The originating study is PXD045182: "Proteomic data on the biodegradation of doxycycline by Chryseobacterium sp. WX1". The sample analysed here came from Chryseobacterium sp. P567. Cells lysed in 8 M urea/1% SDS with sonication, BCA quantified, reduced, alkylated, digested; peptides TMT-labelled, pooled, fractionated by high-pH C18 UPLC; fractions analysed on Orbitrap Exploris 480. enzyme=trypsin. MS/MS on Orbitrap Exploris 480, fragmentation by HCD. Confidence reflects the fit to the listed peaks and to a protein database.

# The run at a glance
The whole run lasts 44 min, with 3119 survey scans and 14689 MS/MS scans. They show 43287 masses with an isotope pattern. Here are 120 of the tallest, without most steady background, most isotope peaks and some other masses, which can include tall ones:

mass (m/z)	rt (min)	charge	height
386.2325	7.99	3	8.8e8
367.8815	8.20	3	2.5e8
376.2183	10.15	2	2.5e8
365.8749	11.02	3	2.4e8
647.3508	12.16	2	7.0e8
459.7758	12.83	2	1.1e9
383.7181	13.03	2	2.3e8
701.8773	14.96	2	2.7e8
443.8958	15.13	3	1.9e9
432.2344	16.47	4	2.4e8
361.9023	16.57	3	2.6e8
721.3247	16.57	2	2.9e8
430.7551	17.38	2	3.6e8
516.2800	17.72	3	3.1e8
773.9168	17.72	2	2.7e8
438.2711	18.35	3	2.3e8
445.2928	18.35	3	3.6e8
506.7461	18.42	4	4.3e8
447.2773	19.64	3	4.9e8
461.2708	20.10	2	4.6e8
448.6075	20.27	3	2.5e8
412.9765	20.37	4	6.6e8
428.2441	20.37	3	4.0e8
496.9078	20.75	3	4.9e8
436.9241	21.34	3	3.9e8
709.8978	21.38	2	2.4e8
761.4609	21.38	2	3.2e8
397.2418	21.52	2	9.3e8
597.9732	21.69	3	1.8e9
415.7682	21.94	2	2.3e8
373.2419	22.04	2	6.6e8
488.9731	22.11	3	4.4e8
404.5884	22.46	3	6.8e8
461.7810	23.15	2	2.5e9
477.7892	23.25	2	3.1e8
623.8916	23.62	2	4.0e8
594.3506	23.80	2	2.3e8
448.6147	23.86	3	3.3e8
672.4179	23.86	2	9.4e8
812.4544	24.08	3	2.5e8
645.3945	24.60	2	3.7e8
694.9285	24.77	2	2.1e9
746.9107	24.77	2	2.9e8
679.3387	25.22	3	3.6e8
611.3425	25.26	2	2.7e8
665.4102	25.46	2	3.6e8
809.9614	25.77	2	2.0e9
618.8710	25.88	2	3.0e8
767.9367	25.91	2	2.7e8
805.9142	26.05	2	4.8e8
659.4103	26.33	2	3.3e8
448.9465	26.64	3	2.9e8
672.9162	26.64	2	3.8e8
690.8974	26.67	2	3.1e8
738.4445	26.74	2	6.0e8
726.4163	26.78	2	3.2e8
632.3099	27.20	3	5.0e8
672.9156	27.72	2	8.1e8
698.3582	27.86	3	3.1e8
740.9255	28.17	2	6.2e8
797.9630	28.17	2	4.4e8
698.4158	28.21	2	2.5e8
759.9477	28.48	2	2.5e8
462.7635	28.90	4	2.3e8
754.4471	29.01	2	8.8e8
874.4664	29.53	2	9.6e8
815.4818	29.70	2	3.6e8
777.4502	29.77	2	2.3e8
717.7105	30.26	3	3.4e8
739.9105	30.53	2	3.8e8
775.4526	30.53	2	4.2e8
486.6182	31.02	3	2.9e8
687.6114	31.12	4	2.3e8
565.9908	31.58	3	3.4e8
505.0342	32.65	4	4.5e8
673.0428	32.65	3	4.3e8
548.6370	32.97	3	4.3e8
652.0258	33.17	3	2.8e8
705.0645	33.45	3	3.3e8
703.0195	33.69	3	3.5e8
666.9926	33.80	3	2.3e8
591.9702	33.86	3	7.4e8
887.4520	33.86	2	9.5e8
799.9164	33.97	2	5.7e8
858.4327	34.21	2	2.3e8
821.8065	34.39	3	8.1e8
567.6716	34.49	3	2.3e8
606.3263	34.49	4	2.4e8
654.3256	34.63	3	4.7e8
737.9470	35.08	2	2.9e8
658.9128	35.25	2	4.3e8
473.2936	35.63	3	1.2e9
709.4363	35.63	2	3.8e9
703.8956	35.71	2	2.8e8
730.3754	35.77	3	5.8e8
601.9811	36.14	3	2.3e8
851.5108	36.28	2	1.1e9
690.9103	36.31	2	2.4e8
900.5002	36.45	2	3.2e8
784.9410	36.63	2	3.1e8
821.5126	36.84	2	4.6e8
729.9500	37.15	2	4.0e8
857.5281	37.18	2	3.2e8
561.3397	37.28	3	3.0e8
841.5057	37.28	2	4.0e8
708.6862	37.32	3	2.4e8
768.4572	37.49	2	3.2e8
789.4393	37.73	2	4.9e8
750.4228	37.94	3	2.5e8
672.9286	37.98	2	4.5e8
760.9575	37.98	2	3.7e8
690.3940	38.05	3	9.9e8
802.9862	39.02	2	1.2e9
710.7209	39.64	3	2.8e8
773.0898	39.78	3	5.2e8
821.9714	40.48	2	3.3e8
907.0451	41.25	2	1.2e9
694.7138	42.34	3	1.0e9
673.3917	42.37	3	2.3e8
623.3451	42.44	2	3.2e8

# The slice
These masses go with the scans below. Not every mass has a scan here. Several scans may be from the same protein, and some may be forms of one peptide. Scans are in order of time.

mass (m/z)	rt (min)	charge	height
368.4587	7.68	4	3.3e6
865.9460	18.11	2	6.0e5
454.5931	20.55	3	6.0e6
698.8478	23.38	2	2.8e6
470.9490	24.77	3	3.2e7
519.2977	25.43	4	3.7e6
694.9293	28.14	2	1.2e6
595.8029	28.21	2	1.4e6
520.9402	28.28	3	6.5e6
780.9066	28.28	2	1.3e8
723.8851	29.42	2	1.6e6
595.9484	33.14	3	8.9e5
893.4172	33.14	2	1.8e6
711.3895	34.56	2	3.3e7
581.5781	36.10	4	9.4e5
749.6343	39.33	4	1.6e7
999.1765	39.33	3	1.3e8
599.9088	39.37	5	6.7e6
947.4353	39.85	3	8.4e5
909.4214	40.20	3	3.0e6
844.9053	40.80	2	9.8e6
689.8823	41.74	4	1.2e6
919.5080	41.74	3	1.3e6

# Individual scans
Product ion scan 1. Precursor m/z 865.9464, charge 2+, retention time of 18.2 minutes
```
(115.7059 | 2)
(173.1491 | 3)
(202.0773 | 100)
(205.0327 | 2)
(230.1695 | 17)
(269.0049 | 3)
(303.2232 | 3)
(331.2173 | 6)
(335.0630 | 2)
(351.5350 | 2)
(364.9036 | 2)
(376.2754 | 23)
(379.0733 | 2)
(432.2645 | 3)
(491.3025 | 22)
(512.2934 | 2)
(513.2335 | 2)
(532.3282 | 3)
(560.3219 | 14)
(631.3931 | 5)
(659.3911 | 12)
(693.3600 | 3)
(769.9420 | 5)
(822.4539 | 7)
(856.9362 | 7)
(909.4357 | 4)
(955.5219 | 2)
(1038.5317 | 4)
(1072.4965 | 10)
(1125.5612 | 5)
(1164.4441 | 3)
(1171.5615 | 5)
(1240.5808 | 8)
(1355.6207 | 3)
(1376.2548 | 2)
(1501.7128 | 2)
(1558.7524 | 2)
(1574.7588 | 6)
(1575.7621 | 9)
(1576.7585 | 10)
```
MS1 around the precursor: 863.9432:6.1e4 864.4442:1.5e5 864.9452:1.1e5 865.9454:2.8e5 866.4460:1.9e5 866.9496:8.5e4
Best match: (+229.16)-TTQVYSESN(+0.98)DK(+229.16), 0.99
From: DNA ligase (ATP) (ligD, A0AAD0YWT0, Chryseobacterium indologenes)
Ions assigned: 376.2754 [y1] | 491.3025 [y2] | 693.3600 [y4] | 909.4357 [y6] | 1072.4965 [y7] | 1171.5615 [y8] | 331.2173 [b1] | 432.2645 [b2] | 560.3219 [b3] | 659.3911 [b4] | 822.4539 [b5] | 1038.5317 [b7] | 1125.5612 [b8] | 1240.5808 [b9] | 1355.6207 [b10] | 303.2232 [a1] | 532.3282 [a3] | 631.3931 [a4] | 856.9362 [precursor-H2O^2] | 230.1695 [tag ion]

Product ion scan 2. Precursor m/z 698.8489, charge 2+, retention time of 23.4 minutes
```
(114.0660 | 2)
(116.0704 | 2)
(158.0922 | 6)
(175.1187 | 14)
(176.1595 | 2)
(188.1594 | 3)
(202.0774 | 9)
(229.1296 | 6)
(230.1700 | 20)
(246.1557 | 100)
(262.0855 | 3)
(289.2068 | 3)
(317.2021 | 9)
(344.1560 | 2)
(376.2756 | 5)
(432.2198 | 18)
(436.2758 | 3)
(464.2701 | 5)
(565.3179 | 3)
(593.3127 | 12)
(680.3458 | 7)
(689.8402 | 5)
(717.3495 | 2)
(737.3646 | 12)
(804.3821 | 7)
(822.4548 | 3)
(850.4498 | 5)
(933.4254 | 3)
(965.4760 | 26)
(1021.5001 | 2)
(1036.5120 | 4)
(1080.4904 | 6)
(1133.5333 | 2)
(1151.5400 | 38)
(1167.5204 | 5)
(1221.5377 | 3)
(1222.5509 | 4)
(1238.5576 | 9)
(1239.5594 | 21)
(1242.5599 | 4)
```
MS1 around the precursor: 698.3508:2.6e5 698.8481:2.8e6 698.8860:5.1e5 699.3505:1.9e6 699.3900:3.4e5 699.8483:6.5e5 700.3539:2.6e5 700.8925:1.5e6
Best match: (+229.16)-SFESGLDADAR, 0.99
From: Small ribosomal subunit protein bS1 (EU348_08640, A0A411DLT2, Chryseobacterium indologenes)
Ions assigned: 175.1187 [y1] | 246.1557 [y2] | 432.2198 [y4] | 717.3495 [y7] | 804.3821 [y8] | 933.4254 [y9] | 1080.4904 [y10] | 317.2021 [b1] | 464.2701 [b2] | 593.3127 [b3] | 680.3458 [b4] | 737.3646 [b5] | 850.4498 [b6] | 965.4760 [b7] | 1036.5120 [b8] | 1151.5400 [b9] | 158.0922 [y1-NH3] | 229.1296 [y2-NH3] | 344.1560 [y3-NH3] | 1133.5333 [b9-H2O] | 289.2068 [a1] | 436.2758 [a2] | 565.3179 [a3] | 822.4548 [a6] | 689.8402 [precursor-H2O^2] | 230.1700 [tag ion]

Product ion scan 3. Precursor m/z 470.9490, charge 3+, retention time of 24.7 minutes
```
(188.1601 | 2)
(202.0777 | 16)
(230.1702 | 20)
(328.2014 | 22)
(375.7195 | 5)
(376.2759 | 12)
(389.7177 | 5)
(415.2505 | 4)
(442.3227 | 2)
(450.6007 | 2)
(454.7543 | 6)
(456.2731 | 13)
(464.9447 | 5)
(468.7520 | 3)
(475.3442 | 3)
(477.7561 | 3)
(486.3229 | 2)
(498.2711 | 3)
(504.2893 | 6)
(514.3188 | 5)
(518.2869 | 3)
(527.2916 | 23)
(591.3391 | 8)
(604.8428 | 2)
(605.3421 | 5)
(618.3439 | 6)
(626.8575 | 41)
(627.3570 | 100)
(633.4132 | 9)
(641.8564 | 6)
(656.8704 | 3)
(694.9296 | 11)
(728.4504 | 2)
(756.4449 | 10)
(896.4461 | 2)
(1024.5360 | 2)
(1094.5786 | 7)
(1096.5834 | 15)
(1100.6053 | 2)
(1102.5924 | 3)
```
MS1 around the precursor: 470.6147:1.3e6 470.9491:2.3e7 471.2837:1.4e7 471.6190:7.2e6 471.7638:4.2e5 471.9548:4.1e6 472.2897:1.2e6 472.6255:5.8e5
Best match: (+229.16)-GQVLEGTVK(+229.16) with a sodium ion in place of a proton (+21.982 Da); the site is not settled, 0.40
From: Small ribosomal subunit protein bS1 (EU348_08640, A0A411DLT2, Chryseobacterium indologenes), if the peptide is right
Ions assigned: 376.2759 [y1] | 475.3442 [y2] | 633.4132 [y4] | 415.2505 [b2] | 514.3188 [b3] | 486.3229 [a3] | 464.9447 [precursor-H2O^3] | 230.1702 [tag ion]

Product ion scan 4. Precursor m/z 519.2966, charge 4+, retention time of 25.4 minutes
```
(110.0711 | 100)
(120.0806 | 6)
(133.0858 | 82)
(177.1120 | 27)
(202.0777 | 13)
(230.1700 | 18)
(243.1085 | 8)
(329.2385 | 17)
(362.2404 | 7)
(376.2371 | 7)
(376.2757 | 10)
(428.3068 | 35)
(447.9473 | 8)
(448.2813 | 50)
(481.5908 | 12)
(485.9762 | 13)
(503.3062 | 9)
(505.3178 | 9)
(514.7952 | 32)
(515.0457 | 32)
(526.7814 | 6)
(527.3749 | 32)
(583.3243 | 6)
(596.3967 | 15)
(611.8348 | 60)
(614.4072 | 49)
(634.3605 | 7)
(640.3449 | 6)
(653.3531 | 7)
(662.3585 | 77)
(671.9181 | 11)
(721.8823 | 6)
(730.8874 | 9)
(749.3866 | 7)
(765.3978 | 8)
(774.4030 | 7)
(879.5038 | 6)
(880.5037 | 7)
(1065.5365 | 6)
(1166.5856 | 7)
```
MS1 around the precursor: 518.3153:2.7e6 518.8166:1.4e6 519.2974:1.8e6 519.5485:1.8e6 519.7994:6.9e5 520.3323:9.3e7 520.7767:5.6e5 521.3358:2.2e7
Best match: (+229.16)-VVVSHTGIFRDEEK(+229.16), 0.99
From: Small ribosomal subunit protein bS1 (EU348_08640, A0A411DLT2, Chryseobacterium indologenes)
Ions assigned: 376.2757 [y1] | 505.3178 [y2] | 634.3605 [y3] | 749.3866 [y4] | 526.7814 [y6^2] | 583.3243 [y7^2] | 611.8348 [y8^2] | 662.3585 [y9^2] | 730.8874 [y10^2] | 774.4030 [y11^2] | 329.2385 [b1] | 428.3068 [b2] | 527.3749 [b3] | 614.4072 [b4] | 376.2371 [b5^2] | 653.3531 [y9-H2O^2] | 721.8823 [y10-H2O^2] | 765.3978 [y11-H2O^2] | 596.3967 [b4-H2O] | 514.7952 [precursor-H2O^4] | 515.0457 [precursor-NH3^4] | 110.0711 [imm. H] | 120.0806 [imm. F] | 230.1700 [tag ion]

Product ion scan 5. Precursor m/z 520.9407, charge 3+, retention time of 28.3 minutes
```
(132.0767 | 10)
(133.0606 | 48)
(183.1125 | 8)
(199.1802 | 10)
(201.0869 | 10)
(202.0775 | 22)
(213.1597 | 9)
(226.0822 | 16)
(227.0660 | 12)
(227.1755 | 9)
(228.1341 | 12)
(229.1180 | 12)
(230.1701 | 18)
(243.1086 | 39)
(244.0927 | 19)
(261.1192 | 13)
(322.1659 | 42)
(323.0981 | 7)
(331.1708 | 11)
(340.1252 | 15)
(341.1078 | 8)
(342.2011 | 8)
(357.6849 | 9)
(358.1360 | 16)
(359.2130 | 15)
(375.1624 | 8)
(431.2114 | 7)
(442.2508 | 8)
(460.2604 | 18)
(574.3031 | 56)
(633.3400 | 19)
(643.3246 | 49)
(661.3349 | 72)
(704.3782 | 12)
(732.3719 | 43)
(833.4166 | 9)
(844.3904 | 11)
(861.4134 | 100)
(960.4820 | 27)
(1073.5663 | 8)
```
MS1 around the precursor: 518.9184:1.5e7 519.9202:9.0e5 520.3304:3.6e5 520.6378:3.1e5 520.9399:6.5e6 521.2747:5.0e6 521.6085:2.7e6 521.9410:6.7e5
Best match: (+229.16)-ETNSAEVLLNQN, 0.99
From: Small ribosomal subunit protein bS1 (EU348_08640, A0A411DLT2, Chryseobacterium indologenes)
Ions assigned: 133.0606 [y1] | 261.1192 [y2] | 375.1624 [y3] | 359.2130 [b1] | 460.2604 [b2] | 574.3031 [b3] | 661.3349 [b4] | 732.3719 [b5] | 861.4134 [b6] | 960.4820 [b7] | 1073.5663 [b8] | 243.1086 [y2-H2O] | 244.0927 [y2-NH3] | 358.1360 [y3-NH3] | 442.2508 [b2-H2O] | 643.3246 [b4-H2O] | 844.3904 [b6-NH3] | 633.3400 [a4] | 704.3782 [a5] | 833.4166 [a6] | 199.1802 [int LL-CO] | 201.0869 [int AE] | 213.1597 [int VL] | 227.1755 [int LL] | 228.1341 [int LN] | 229.1180 [int EV] | 342.2011 [int EVL] | 230.1701 [tag ion]

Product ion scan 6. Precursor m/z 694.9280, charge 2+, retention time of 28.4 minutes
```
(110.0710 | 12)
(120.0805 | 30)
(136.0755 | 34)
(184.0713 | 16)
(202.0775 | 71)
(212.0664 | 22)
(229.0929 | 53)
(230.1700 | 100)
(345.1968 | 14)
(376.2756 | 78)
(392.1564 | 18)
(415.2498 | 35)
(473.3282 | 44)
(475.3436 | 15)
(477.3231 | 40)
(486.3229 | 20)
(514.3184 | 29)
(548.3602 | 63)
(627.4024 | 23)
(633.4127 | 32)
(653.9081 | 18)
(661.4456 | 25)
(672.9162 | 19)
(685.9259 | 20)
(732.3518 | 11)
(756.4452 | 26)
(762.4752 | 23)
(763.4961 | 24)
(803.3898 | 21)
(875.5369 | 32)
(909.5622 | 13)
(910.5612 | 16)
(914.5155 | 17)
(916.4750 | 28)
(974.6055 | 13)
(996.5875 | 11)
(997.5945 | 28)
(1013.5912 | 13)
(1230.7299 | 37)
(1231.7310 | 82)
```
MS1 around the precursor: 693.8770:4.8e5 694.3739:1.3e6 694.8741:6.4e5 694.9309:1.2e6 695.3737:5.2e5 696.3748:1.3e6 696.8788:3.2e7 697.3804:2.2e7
Best match: (+229.16)-GQVLEGTVK(+229.16), 0.99
From: Small ribosomal subunit protein bS1 (EU348_08640, A0A411DLT2, Chryseobacterium indologenes)
Ions assigned: 376.2756 [y1] | 475.3436 [y2] | 633.4127 [y4] | 875.5369 [y6] | 974.6055 [y7] | 415.2498 [b2] | 514.3184 [b3] | 627.4024 [b4] | 756.4452 [b5] | 914.5155 [b7] | 1013.5912 [b8] | 486.3229 [a3] | 685.9259 [precursor-H2O^2] | 230.1700 [tag ion]

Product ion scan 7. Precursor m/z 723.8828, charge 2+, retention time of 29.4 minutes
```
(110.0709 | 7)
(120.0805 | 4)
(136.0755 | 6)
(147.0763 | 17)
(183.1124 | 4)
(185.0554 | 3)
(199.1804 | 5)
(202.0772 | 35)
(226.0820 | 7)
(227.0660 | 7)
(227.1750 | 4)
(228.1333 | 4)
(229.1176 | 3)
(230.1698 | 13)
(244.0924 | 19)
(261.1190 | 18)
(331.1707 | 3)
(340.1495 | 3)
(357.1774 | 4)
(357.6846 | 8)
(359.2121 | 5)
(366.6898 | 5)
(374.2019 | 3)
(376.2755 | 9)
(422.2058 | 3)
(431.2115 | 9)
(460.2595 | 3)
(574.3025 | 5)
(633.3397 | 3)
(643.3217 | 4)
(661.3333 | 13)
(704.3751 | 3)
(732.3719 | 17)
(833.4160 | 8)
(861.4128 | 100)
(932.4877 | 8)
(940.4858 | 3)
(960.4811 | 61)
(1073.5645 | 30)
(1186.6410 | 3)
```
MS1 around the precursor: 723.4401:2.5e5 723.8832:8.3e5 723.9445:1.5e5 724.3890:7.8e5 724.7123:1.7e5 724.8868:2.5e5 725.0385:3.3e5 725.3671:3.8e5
Against scan 5, the neutral mass is about 114.05 Da lighter. The peaks in common include that scan's b1, b2, b3, b4, b5, b6, b7 and b8. Moved by the same mass: that scan's y3 to 261.1190 (y2 here).
Best match: (+229.16)-ETNSAEVLLNQ, 0.99
From: Small ribosomal subunit protein bS1 (EU348_08640, A0A411DLT2, Chryseobacterium indologenes)
Ions assigned: 147.0763 [y1] | 261.1190 [y2] | 374.2019 [y3] | 359.2121 [b1] | 460.2595 [b2] | 574.3025 [b3] | 661.3333 [b4] | 732.3719 [b5] | 861.4128 [b6] | 960.4811 [b7] | 1073.5645 [b8] | 1186.6410 [b9] | 244.0924 [y2-NH3] | 357.1774 [y3-NH3] | 643.3217 [b4-H2O] | 633.3397 [a4] | 704.3751 [a5] | 833.4160 [a6] | 932.4877 [a7] | 199.1804 [int LL-CO] | 227.1750 [int LL] | 228.1333 [int LN] | 229.1176 [int EV] | 230.1698 [tag ion]

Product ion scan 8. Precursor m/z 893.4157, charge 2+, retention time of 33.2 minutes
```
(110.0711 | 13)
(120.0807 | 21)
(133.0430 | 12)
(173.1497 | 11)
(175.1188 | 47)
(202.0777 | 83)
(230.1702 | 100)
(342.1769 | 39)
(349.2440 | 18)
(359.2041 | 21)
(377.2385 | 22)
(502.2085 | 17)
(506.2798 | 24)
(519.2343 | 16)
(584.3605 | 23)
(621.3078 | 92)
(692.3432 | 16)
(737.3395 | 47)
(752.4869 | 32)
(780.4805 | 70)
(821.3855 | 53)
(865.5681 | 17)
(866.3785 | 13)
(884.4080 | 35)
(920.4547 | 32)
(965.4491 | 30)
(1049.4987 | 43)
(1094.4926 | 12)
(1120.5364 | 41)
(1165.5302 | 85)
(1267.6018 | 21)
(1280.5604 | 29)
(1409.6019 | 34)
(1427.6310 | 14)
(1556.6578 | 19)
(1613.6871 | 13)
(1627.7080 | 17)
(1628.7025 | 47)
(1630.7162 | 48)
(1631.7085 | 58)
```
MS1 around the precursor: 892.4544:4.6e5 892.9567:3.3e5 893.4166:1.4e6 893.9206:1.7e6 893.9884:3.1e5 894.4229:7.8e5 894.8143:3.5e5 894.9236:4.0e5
Best match: (+229.16)-FEDAEVEAFC(+57.02)PSR, 0.99
From: Small ribosomal subunit protein bS1 (EU348_08640, A0A411DLT2, Chryseobacterium indologenes)
Ions assigned: 175.1188 [y1] | 359.2041 [y3] | 519.2343 [y4] | 737.3395 [y6] | 866.3785 [y7] | 965.4491 [y8] | 1094.4926 [y9] | 1165.5302 [y10] | 1280.5604 [y11] | 1409.6019 [y12] | 377.2385 [b1] | 506.2798 [b2] | 621.3078 [b3] | 692.3432 [b4] | 821.3855 [b5] | 920.4547 [b6] | 1049.4987 [b7] | 1120.5364 [b8] | 1267.6018 [b9] | 1427.6310 [b10] | 342.1769 [y3-NH3] | 502.2085 [y4-NH3] | 349.2440 [a1] | 884.4080 [precursor-H2O^2] | 120.0807 [imm. F] | 133.0430 [imm. C(cam)] | 230.1702 [tag ion]

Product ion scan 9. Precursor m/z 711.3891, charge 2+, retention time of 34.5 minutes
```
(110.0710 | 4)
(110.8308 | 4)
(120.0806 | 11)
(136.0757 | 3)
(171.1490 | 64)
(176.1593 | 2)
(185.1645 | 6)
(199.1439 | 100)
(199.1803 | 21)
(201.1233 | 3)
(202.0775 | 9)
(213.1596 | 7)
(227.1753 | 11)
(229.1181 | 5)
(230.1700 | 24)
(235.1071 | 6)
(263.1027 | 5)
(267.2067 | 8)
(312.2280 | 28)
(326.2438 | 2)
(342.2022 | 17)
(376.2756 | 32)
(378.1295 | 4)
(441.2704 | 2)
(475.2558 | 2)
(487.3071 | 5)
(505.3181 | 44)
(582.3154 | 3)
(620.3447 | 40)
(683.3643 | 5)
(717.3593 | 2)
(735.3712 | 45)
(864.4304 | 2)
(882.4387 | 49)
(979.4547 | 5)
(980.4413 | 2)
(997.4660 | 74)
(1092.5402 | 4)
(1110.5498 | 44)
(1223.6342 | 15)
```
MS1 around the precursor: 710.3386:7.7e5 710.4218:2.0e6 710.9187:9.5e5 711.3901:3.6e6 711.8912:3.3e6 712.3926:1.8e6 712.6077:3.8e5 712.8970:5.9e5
Best match: VVILDFDDEK(+229.16), 0.99
From: Small ribosomal subunit protein bS1 (EU348_08640, A0A411DLT2, Chryseobacterium indologenes)
Ions assigned: 376.2756 [y1] | 505.3181 [y2] | 620.3447 [y3] | 735.3712 [y4] | 882.4387 [y5] | 997.4660 [y6] | 1110.5498 [y7] | 1223.6342 [y8] | 199.1439 [b2] | 312.2280 [b3] | 487.3071 [y2-H2O] | 717.3593 [y4-H2O] | 864.4304 [y5-H2O] | 979.4547 [y6-H2O] | 980.4413 [y6-NH3] | 1092.5402 [y7-H2O] | 171.1490 [a2] | 185.1645 [int VI-CO] | 199.1803 [int IL-CO] | 201.1233 [int LD-CO] | 213.1596 [int VI] | 227.1753 [int IL] | 229.1181 [int LD] | 235.1071 [int DF-CO] | 263.1027 [int DF] | 326.2438 [int VIL] | 342.2022 [int ILD] | 378.1295 [int DFD] | 441.2704 [int VILD] | 120.0806 [imm. F] | 230.1700 [tag ion]

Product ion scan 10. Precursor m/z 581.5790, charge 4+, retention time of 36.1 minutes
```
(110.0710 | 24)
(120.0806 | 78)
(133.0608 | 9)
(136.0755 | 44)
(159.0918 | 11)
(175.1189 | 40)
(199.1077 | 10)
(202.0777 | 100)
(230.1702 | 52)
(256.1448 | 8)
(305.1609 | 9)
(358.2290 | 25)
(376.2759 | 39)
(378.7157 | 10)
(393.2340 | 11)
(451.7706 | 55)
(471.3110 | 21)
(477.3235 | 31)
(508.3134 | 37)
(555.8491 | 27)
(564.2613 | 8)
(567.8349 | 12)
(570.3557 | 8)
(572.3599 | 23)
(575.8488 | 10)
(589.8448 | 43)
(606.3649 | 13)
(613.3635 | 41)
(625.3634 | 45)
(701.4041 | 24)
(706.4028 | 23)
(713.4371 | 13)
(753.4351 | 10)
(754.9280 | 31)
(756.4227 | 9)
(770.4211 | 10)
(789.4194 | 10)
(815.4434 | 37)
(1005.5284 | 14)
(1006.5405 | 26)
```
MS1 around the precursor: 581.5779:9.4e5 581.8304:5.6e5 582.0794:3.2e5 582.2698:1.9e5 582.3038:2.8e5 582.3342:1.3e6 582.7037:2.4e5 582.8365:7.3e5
Best match: (+229.16)-QLTENPWDK(+229.16)FETK(+229.16), 0.99
From: Small ribosomal subunit protein bS1 (EU348_08640, A0A411DLT2, Chryseobacterium indologenes)
Ions assigned: 376.2759 [y1] | 477.3235 [y2] | 606.3649 [y3] | 753.4351 [y4] | 555.8491 [y5^2] | 613.3635 [y6^2] | 706.4028 [y7^2] | 754.9280 [y8^2] | 358.2290 [b1] | 471.3110 [b2] | 572.3599 [b3] | 701.4041 [b4] | 815.4434 [b5] | 756.4227 [int PWDK(+229.16)] | 120.0806 [imm. F] | 159.0918 [imm. W] | 230.1702 [tag ion]

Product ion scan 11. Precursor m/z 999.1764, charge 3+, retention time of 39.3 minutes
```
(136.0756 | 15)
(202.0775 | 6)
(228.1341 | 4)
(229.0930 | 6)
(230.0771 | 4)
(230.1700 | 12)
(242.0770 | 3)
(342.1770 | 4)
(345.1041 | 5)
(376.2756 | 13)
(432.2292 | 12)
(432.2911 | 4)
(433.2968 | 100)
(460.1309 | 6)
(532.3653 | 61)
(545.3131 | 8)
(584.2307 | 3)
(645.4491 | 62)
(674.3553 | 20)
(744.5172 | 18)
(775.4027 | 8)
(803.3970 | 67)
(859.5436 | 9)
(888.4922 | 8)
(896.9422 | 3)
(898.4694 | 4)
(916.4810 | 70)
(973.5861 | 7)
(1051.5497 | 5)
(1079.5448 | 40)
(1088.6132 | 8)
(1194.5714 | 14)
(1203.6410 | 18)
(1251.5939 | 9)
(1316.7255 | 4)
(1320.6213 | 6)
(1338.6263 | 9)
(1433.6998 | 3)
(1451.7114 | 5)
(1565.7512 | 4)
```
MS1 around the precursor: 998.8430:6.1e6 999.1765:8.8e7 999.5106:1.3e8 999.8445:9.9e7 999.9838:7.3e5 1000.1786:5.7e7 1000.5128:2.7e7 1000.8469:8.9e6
Best match: (+229.16)-SDLEEIYN(+0.98)GSLNNLDDNDVLVGK(+229.16), 0.99
From: a variant or close relative of Small ribosomal subunit protein bS1 (EU348_08640, A0A411DLT2, Chryseobacterium indologenes)
Ions assigned: 376.2756 [y1] | 433.2968 [y2] | 532.3653 [y3] | 645.4491 [y4] | 744.5172 [y5] | 859.5436 [y6] | 973.5861 [y7] | 1088.6132 [y8] | 1203.6410 [y9] | 1316.7255 [y10] | 432.2292 [b2] | 545.3131 [b3] | 674.3553 [b4] | 803.3970 [b5] | 916.4810 [b6] | 1079.5448 [b7] | 1194.5714 [b8] | 1251.5939 [b9] | 1338.6263 [b10] | 1451.7114 [b11] | 1565.7512 [b12] | 898.4694 [b6-H2O] | 1320.6213 [b10-H2O] | 1433.6998 [b11-H2O] | 775.4027 [a5] | 888.4922 [a6] | 1051.5497 [a7] | 228.1341 [int LN] | 229.0930 [int NN] | 230.0771 [int DN] | 342.1770 [int LNN] | 345.1041 [int DDN] | 460.1309 [int DDND] | 136.0756 [imm. Y] | 230.1700 [tag ion]

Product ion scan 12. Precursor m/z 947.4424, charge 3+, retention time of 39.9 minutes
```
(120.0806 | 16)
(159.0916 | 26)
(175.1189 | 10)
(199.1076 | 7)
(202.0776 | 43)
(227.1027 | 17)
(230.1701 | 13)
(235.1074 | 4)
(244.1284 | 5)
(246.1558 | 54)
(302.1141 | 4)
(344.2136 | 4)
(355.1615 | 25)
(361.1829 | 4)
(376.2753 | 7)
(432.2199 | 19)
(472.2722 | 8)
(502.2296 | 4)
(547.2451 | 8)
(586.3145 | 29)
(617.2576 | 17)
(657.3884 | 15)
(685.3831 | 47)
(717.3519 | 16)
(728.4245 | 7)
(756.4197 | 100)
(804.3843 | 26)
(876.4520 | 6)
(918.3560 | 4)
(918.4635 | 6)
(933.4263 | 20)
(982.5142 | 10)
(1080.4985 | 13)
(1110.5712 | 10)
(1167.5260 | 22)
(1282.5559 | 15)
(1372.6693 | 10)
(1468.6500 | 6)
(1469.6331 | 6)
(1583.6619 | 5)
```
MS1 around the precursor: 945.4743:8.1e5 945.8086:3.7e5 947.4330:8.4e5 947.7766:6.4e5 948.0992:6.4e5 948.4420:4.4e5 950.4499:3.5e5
Relative to scan 2, this peptide measures about 1443.62 Da heavier. Recurring here: scan 2's y1, y2, y4, y7, y8, y9 and y10.
Best match: (+229.16)-NQNVAPEQFDWDSFESGLDADAR, 0.90
From: Small ribosomal subunit protein bS1 (EU348_08640, A0A411DLT2, Chryseobacterium indologenes)
Ions assigned: 175.1189 [y1] | 246.1558 [y2] | 361.1829 [y3] | 432.2199 [y4] | 547.2451 [y5] | 717.3519 [y7] | 804.3843 [y8] | 933.4263 [y9] | 1080.4985 [y10] | 1167.5260 [y11] | 1282.5559 [y12] | 1583.6619 [y14] | 344.2136 [b1] | 472.2722 [b2] | 586.3145 [b3] | 685.3831 [b4] | 756.4197 [b5] | 982.5142 [b7] | 1110.5712 [b8] | 1372.6693 [b10] | 657.3884 [a4] | 728.4245 [a5] | 199.1076 [int PE-CO] | 227.1027 [int PE] | 235.1074 [int SF] | 302.1141 [int DW] | 355.1615 [int PEQ] | 502.2296 [int PEQF] | 617.2576 [int PEQFD] | 120.0806 [imm. F] | 159.0916 [imm. W] | 230.1701 [tag ion]

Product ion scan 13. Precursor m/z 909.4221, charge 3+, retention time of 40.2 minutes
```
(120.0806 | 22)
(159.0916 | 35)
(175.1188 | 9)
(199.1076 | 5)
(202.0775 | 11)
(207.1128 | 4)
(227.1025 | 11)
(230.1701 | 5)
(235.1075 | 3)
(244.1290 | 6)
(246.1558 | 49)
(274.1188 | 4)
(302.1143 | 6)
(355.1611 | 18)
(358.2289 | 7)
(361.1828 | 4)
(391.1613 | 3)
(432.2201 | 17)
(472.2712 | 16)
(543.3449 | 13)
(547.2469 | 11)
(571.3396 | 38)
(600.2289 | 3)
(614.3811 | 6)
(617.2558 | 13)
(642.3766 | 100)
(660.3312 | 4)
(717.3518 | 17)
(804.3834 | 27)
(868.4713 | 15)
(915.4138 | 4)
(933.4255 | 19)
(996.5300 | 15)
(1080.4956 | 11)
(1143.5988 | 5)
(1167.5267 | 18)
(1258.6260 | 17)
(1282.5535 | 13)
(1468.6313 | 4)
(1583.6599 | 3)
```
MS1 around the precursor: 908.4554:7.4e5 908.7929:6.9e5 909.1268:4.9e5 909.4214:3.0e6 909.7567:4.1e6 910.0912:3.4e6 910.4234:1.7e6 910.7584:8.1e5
Against scan 12, this peptide measures about 114.06 Da lighter. Recurring here: scan 12's y5, y7, y8, y9, y10, y11, y12 and y14. Shifted by that mass: that scan's b7 to 868.4713 (b6 here), b8 to 996.5300 (b7 here), b10 to 1258.6260 (b9 here).
Best match: (+229.16)-QNVAPEQFDWDSFESGLDADAR, 0.99
From: Small ribosomal subunit protein bS1 (EU348_08640, A0A411DLT2, Chryseobacterium indologenes)
Ions assigned: 175.1188 [y1] | 246.1558 [y2] | 361.1828 [y3] | 432.2201 [y4] | 547.2469 [y5] | 660.3312 [y6] | 717.3518 [y7] | 804.3834 [y8] | 933.4255 [y9] | 1080.4956 [y10] | 1167.5267 [y11] | 1282.5535 [y12] | 1468.6313 [y13] | 1583.6599 [y14] | 358.2289 [b1] | 472.2712 [b2] | 571.3396 [b3] | 642.3766 [b4] | 868.4713 [b6] | 996.5300 [b7] | 1143.5988 [b8] | 1258.6260 [b9] | 915.4138 [y9-H2O] | 543.3449 [a3] | 614.3811 [a4] | 199.1076 [int PE-CO] | 207.1128 [int SF-CO] | 227.1025 [int PE] | 235.1075 [int SF] | 274.1188 [int DW-CO] | 302.1143 [int DW] | 355.1611 [int PEQ] | 391.1613 [int QFD] | 617.2558 [int PEQFD] | 120.0806 [imm. F] | 159.0916 [imm. W] | 230.1701 [tag ion]

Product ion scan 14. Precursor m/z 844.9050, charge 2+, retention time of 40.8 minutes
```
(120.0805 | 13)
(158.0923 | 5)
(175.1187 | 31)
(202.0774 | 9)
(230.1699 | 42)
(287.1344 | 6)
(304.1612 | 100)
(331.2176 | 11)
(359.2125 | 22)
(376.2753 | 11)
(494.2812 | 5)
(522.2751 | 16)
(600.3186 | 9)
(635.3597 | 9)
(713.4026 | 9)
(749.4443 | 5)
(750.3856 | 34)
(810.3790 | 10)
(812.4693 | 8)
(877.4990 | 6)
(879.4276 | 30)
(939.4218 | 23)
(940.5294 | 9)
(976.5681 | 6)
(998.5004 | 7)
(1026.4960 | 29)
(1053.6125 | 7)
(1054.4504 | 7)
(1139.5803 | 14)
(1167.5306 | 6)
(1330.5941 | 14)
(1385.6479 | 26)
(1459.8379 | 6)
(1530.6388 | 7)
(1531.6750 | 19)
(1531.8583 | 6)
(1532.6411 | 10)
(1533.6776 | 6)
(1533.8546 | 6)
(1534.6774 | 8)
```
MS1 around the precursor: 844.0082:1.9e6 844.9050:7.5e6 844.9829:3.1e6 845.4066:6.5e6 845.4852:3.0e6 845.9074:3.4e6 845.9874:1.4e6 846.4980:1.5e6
Best match: (+229.16)-EYLDEFLMDER, 0.99
From: Ferrochelatase (hemH, A0A411DK68, Chryseobacterium indologenes)
Ions assigned: 175.1187 [y1] | 304.1612 [y2] | 810.3790 [y6] | 939.4218 [y7] | 1054.4504 [y8] | 1167.5306 [y9] | 1330.5941 [y10] | 359.2125 [b1] | 522.2751 [b2] | 635.3597 [b3] | 750.3856 [b4] | 879.4276 [b5] | 1026.4960 [b6] | 1139.5803 [b7] | 1385.6479 [b9] | 158.0923 [y1-NH3] | 287.1344 [y2-NH3] | 331.2176 [a1] | 494.2812 [a2] | 998.5004 [a6] | 120.0805 [imm. F] | 230.1699 [tag ion]

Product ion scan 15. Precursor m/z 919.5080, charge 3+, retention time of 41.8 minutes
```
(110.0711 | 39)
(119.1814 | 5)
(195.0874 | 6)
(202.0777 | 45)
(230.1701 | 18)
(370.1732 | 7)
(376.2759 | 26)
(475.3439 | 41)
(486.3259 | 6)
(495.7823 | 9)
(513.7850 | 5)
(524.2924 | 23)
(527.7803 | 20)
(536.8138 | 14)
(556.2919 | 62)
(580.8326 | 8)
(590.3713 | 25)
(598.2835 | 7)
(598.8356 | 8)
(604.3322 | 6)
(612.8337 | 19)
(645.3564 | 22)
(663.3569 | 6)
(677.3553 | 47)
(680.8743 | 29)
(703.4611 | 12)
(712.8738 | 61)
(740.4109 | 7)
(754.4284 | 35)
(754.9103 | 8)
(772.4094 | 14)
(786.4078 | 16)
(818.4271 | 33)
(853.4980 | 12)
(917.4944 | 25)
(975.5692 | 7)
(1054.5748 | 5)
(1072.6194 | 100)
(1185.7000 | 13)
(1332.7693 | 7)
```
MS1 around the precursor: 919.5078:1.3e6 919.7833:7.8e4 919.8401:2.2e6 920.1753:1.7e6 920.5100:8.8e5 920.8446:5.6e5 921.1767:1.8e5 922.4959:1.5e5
Best match: (+229.16)-GGM(+15.99)IVDVHGIEAFLPGSQIDVK(+229.16), 0.99
From: Small ribosomal subunit protein bS1 (EU348_08640, A0A411DLT2, Chryseobacterium indologenes)
Ions assigned: 376.2759 [y1] | 475.3439 [y2] | 590.3713 [y3] | 703.4611 [y4] | 975.5692 [y7] | 1072.6194 [y8] | 536.8138 [y8^2] | 1185.7000 [y9] | 1332.7693 [y10] | 604.3322 [b4] | 818.4271 [b6] | 917.4944 [b7] | 527.7803 [b8^2] | 556.2919 [b9^2] | 612.8337 [b10^2] | 677.3553 [b11^2] | 712.8738 [b12^2] | 786.4078 [b13^2] | 754.4284 [b6-CH4SO] | 853.4980 [b7-CH4SO] | 195.0874 [int HG] | 370.1732 [int PGSQ] | 598.2835 [int PGSQID] | 110.0711 [imm. H] | 230.1701 [tag ion]

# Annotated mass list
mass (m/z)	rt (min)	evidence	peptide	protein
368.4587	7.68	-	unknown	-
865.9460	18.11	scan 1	(+229.16)-TTQVYSESN(+0.98)DK(+229.16)	ligD
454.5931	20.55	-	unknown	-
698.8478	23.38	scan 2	(+229.16)-SFESGLDADAR	Small ribosomal subunit protein bS1 (A0A411DLT2)
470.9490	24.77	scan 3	(+229.16)-GQVLEGTVK(+229.16) plus a sodium ion in place of a proton (+21.982 Da), site not determined (only a guess)	Small ribosomal subunit protein bS1 (A0A411DLT2), if the peptide is right
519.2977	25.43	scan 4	(+229.16)-VVVSHTGIFRDEEK(+229.16)	Small ribosomal subunit protein bS1 (A0A411DLT2)
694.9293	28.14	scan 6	(+229.16)-GQVLEGTVK(+229.16)	Small ribosomal subunit protein bS1 (A0A411DLT2)
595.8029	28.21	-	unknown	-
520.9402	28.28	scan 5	(+229.16)-ETNSAEVLLNQN	Small ribosomal subunit protein bS1 (A0A411DLT2)
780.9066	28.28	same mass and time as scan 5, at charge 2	(+229.16)-ETNSAEVLLNQN	Small ribosomal subunit protein bS1 (A0A411DLT2)
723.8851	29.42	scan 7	(+229.16)-ETNSAEVLLNQ	Small ribosomal subunit protein bS1 (A0A411DLT2)
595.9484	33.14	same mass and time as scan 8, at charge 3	(+229.16)-FEDAEVEAFC(+57.02)PSR	Small ribosomal subunit protein bS1 (A0A411DLT2)
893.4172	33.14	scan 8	(+229.16)-FEDAEVEAFC(+57.02)PSR	Small ribosomal subunit protein bS1 (A0A411DLT2)
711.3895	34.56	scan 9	VVILDFDDEK(+229.16)	Small ribosomal subunit protein bS1 (A0A411DLT2)
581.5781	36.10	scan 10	(+229.16)-QLTENPWDK(+229.16)FETK(+229.16)	Small ribosomal subunit protein bS1 (A0A411DLT2)
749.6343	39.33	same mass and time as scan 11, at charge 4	(+229.16)-SDLEEIYN(+0.98)GSLNNLDDNDVLVGK(+229.16)	a variant or close relative of Small ribosomal subunit protein bS1 (A0A411DLT2)
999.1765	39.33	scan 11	(+229.16)-SDLEEIYN(+0.98)GSLNNLDDNDVLVGK(+229.16)	a variant or close relative of Small ribosomal subunit protein bS1 (A0A411DLT2)
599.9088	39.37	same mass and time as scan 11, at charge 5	(+229.16)-SDLEEIYN(+0.98)GSLNNLDDNDVLVGK(+229.16)	a variant or close relative of Small ribosomal subunit protein bS1 (A0A411DLT2)
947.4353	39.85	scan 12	(+229.16)-NQNVAPEQFDWDSFESGLDADAR	Small ribosomal subunit protein bS1 (A0A411DLT2)
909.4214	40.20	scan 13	(+229.16)-QNVAPEQFDWDSFESGLDADAR	Small ribosomal subunit protein bS1 (A0A411DLT2)
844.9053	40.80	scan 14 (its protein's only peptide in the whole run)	(+229.16)-EYLDEFLMDER	hemH (rests on one peptide)
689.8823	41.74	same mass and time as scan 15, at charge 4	(+229.16)-GGM(+15.99)IVDVHGIEAFLPGSQIDVK(+229.16)	Small ribosomal subunit protein bS1 (A0A411DLT2)
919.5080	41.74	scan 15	(+229.16)-GGM(+15.99)IVDVHGIEAFLPGSQIDVK(+229.16)	Small ribosomal subunit protein bS1 (A0A411DLT2)

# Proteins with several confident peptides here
- Scans 2, 4, 5, 6, 7, 8, 9, 10, 11, 12, 13 and 15: 12 peptides of Small ribosomal subunit protein bS1 (EU348_08640, A0A411DLT2, Chryseobacterium indologenes) or of its close relatives. Scan 3 may belong here too.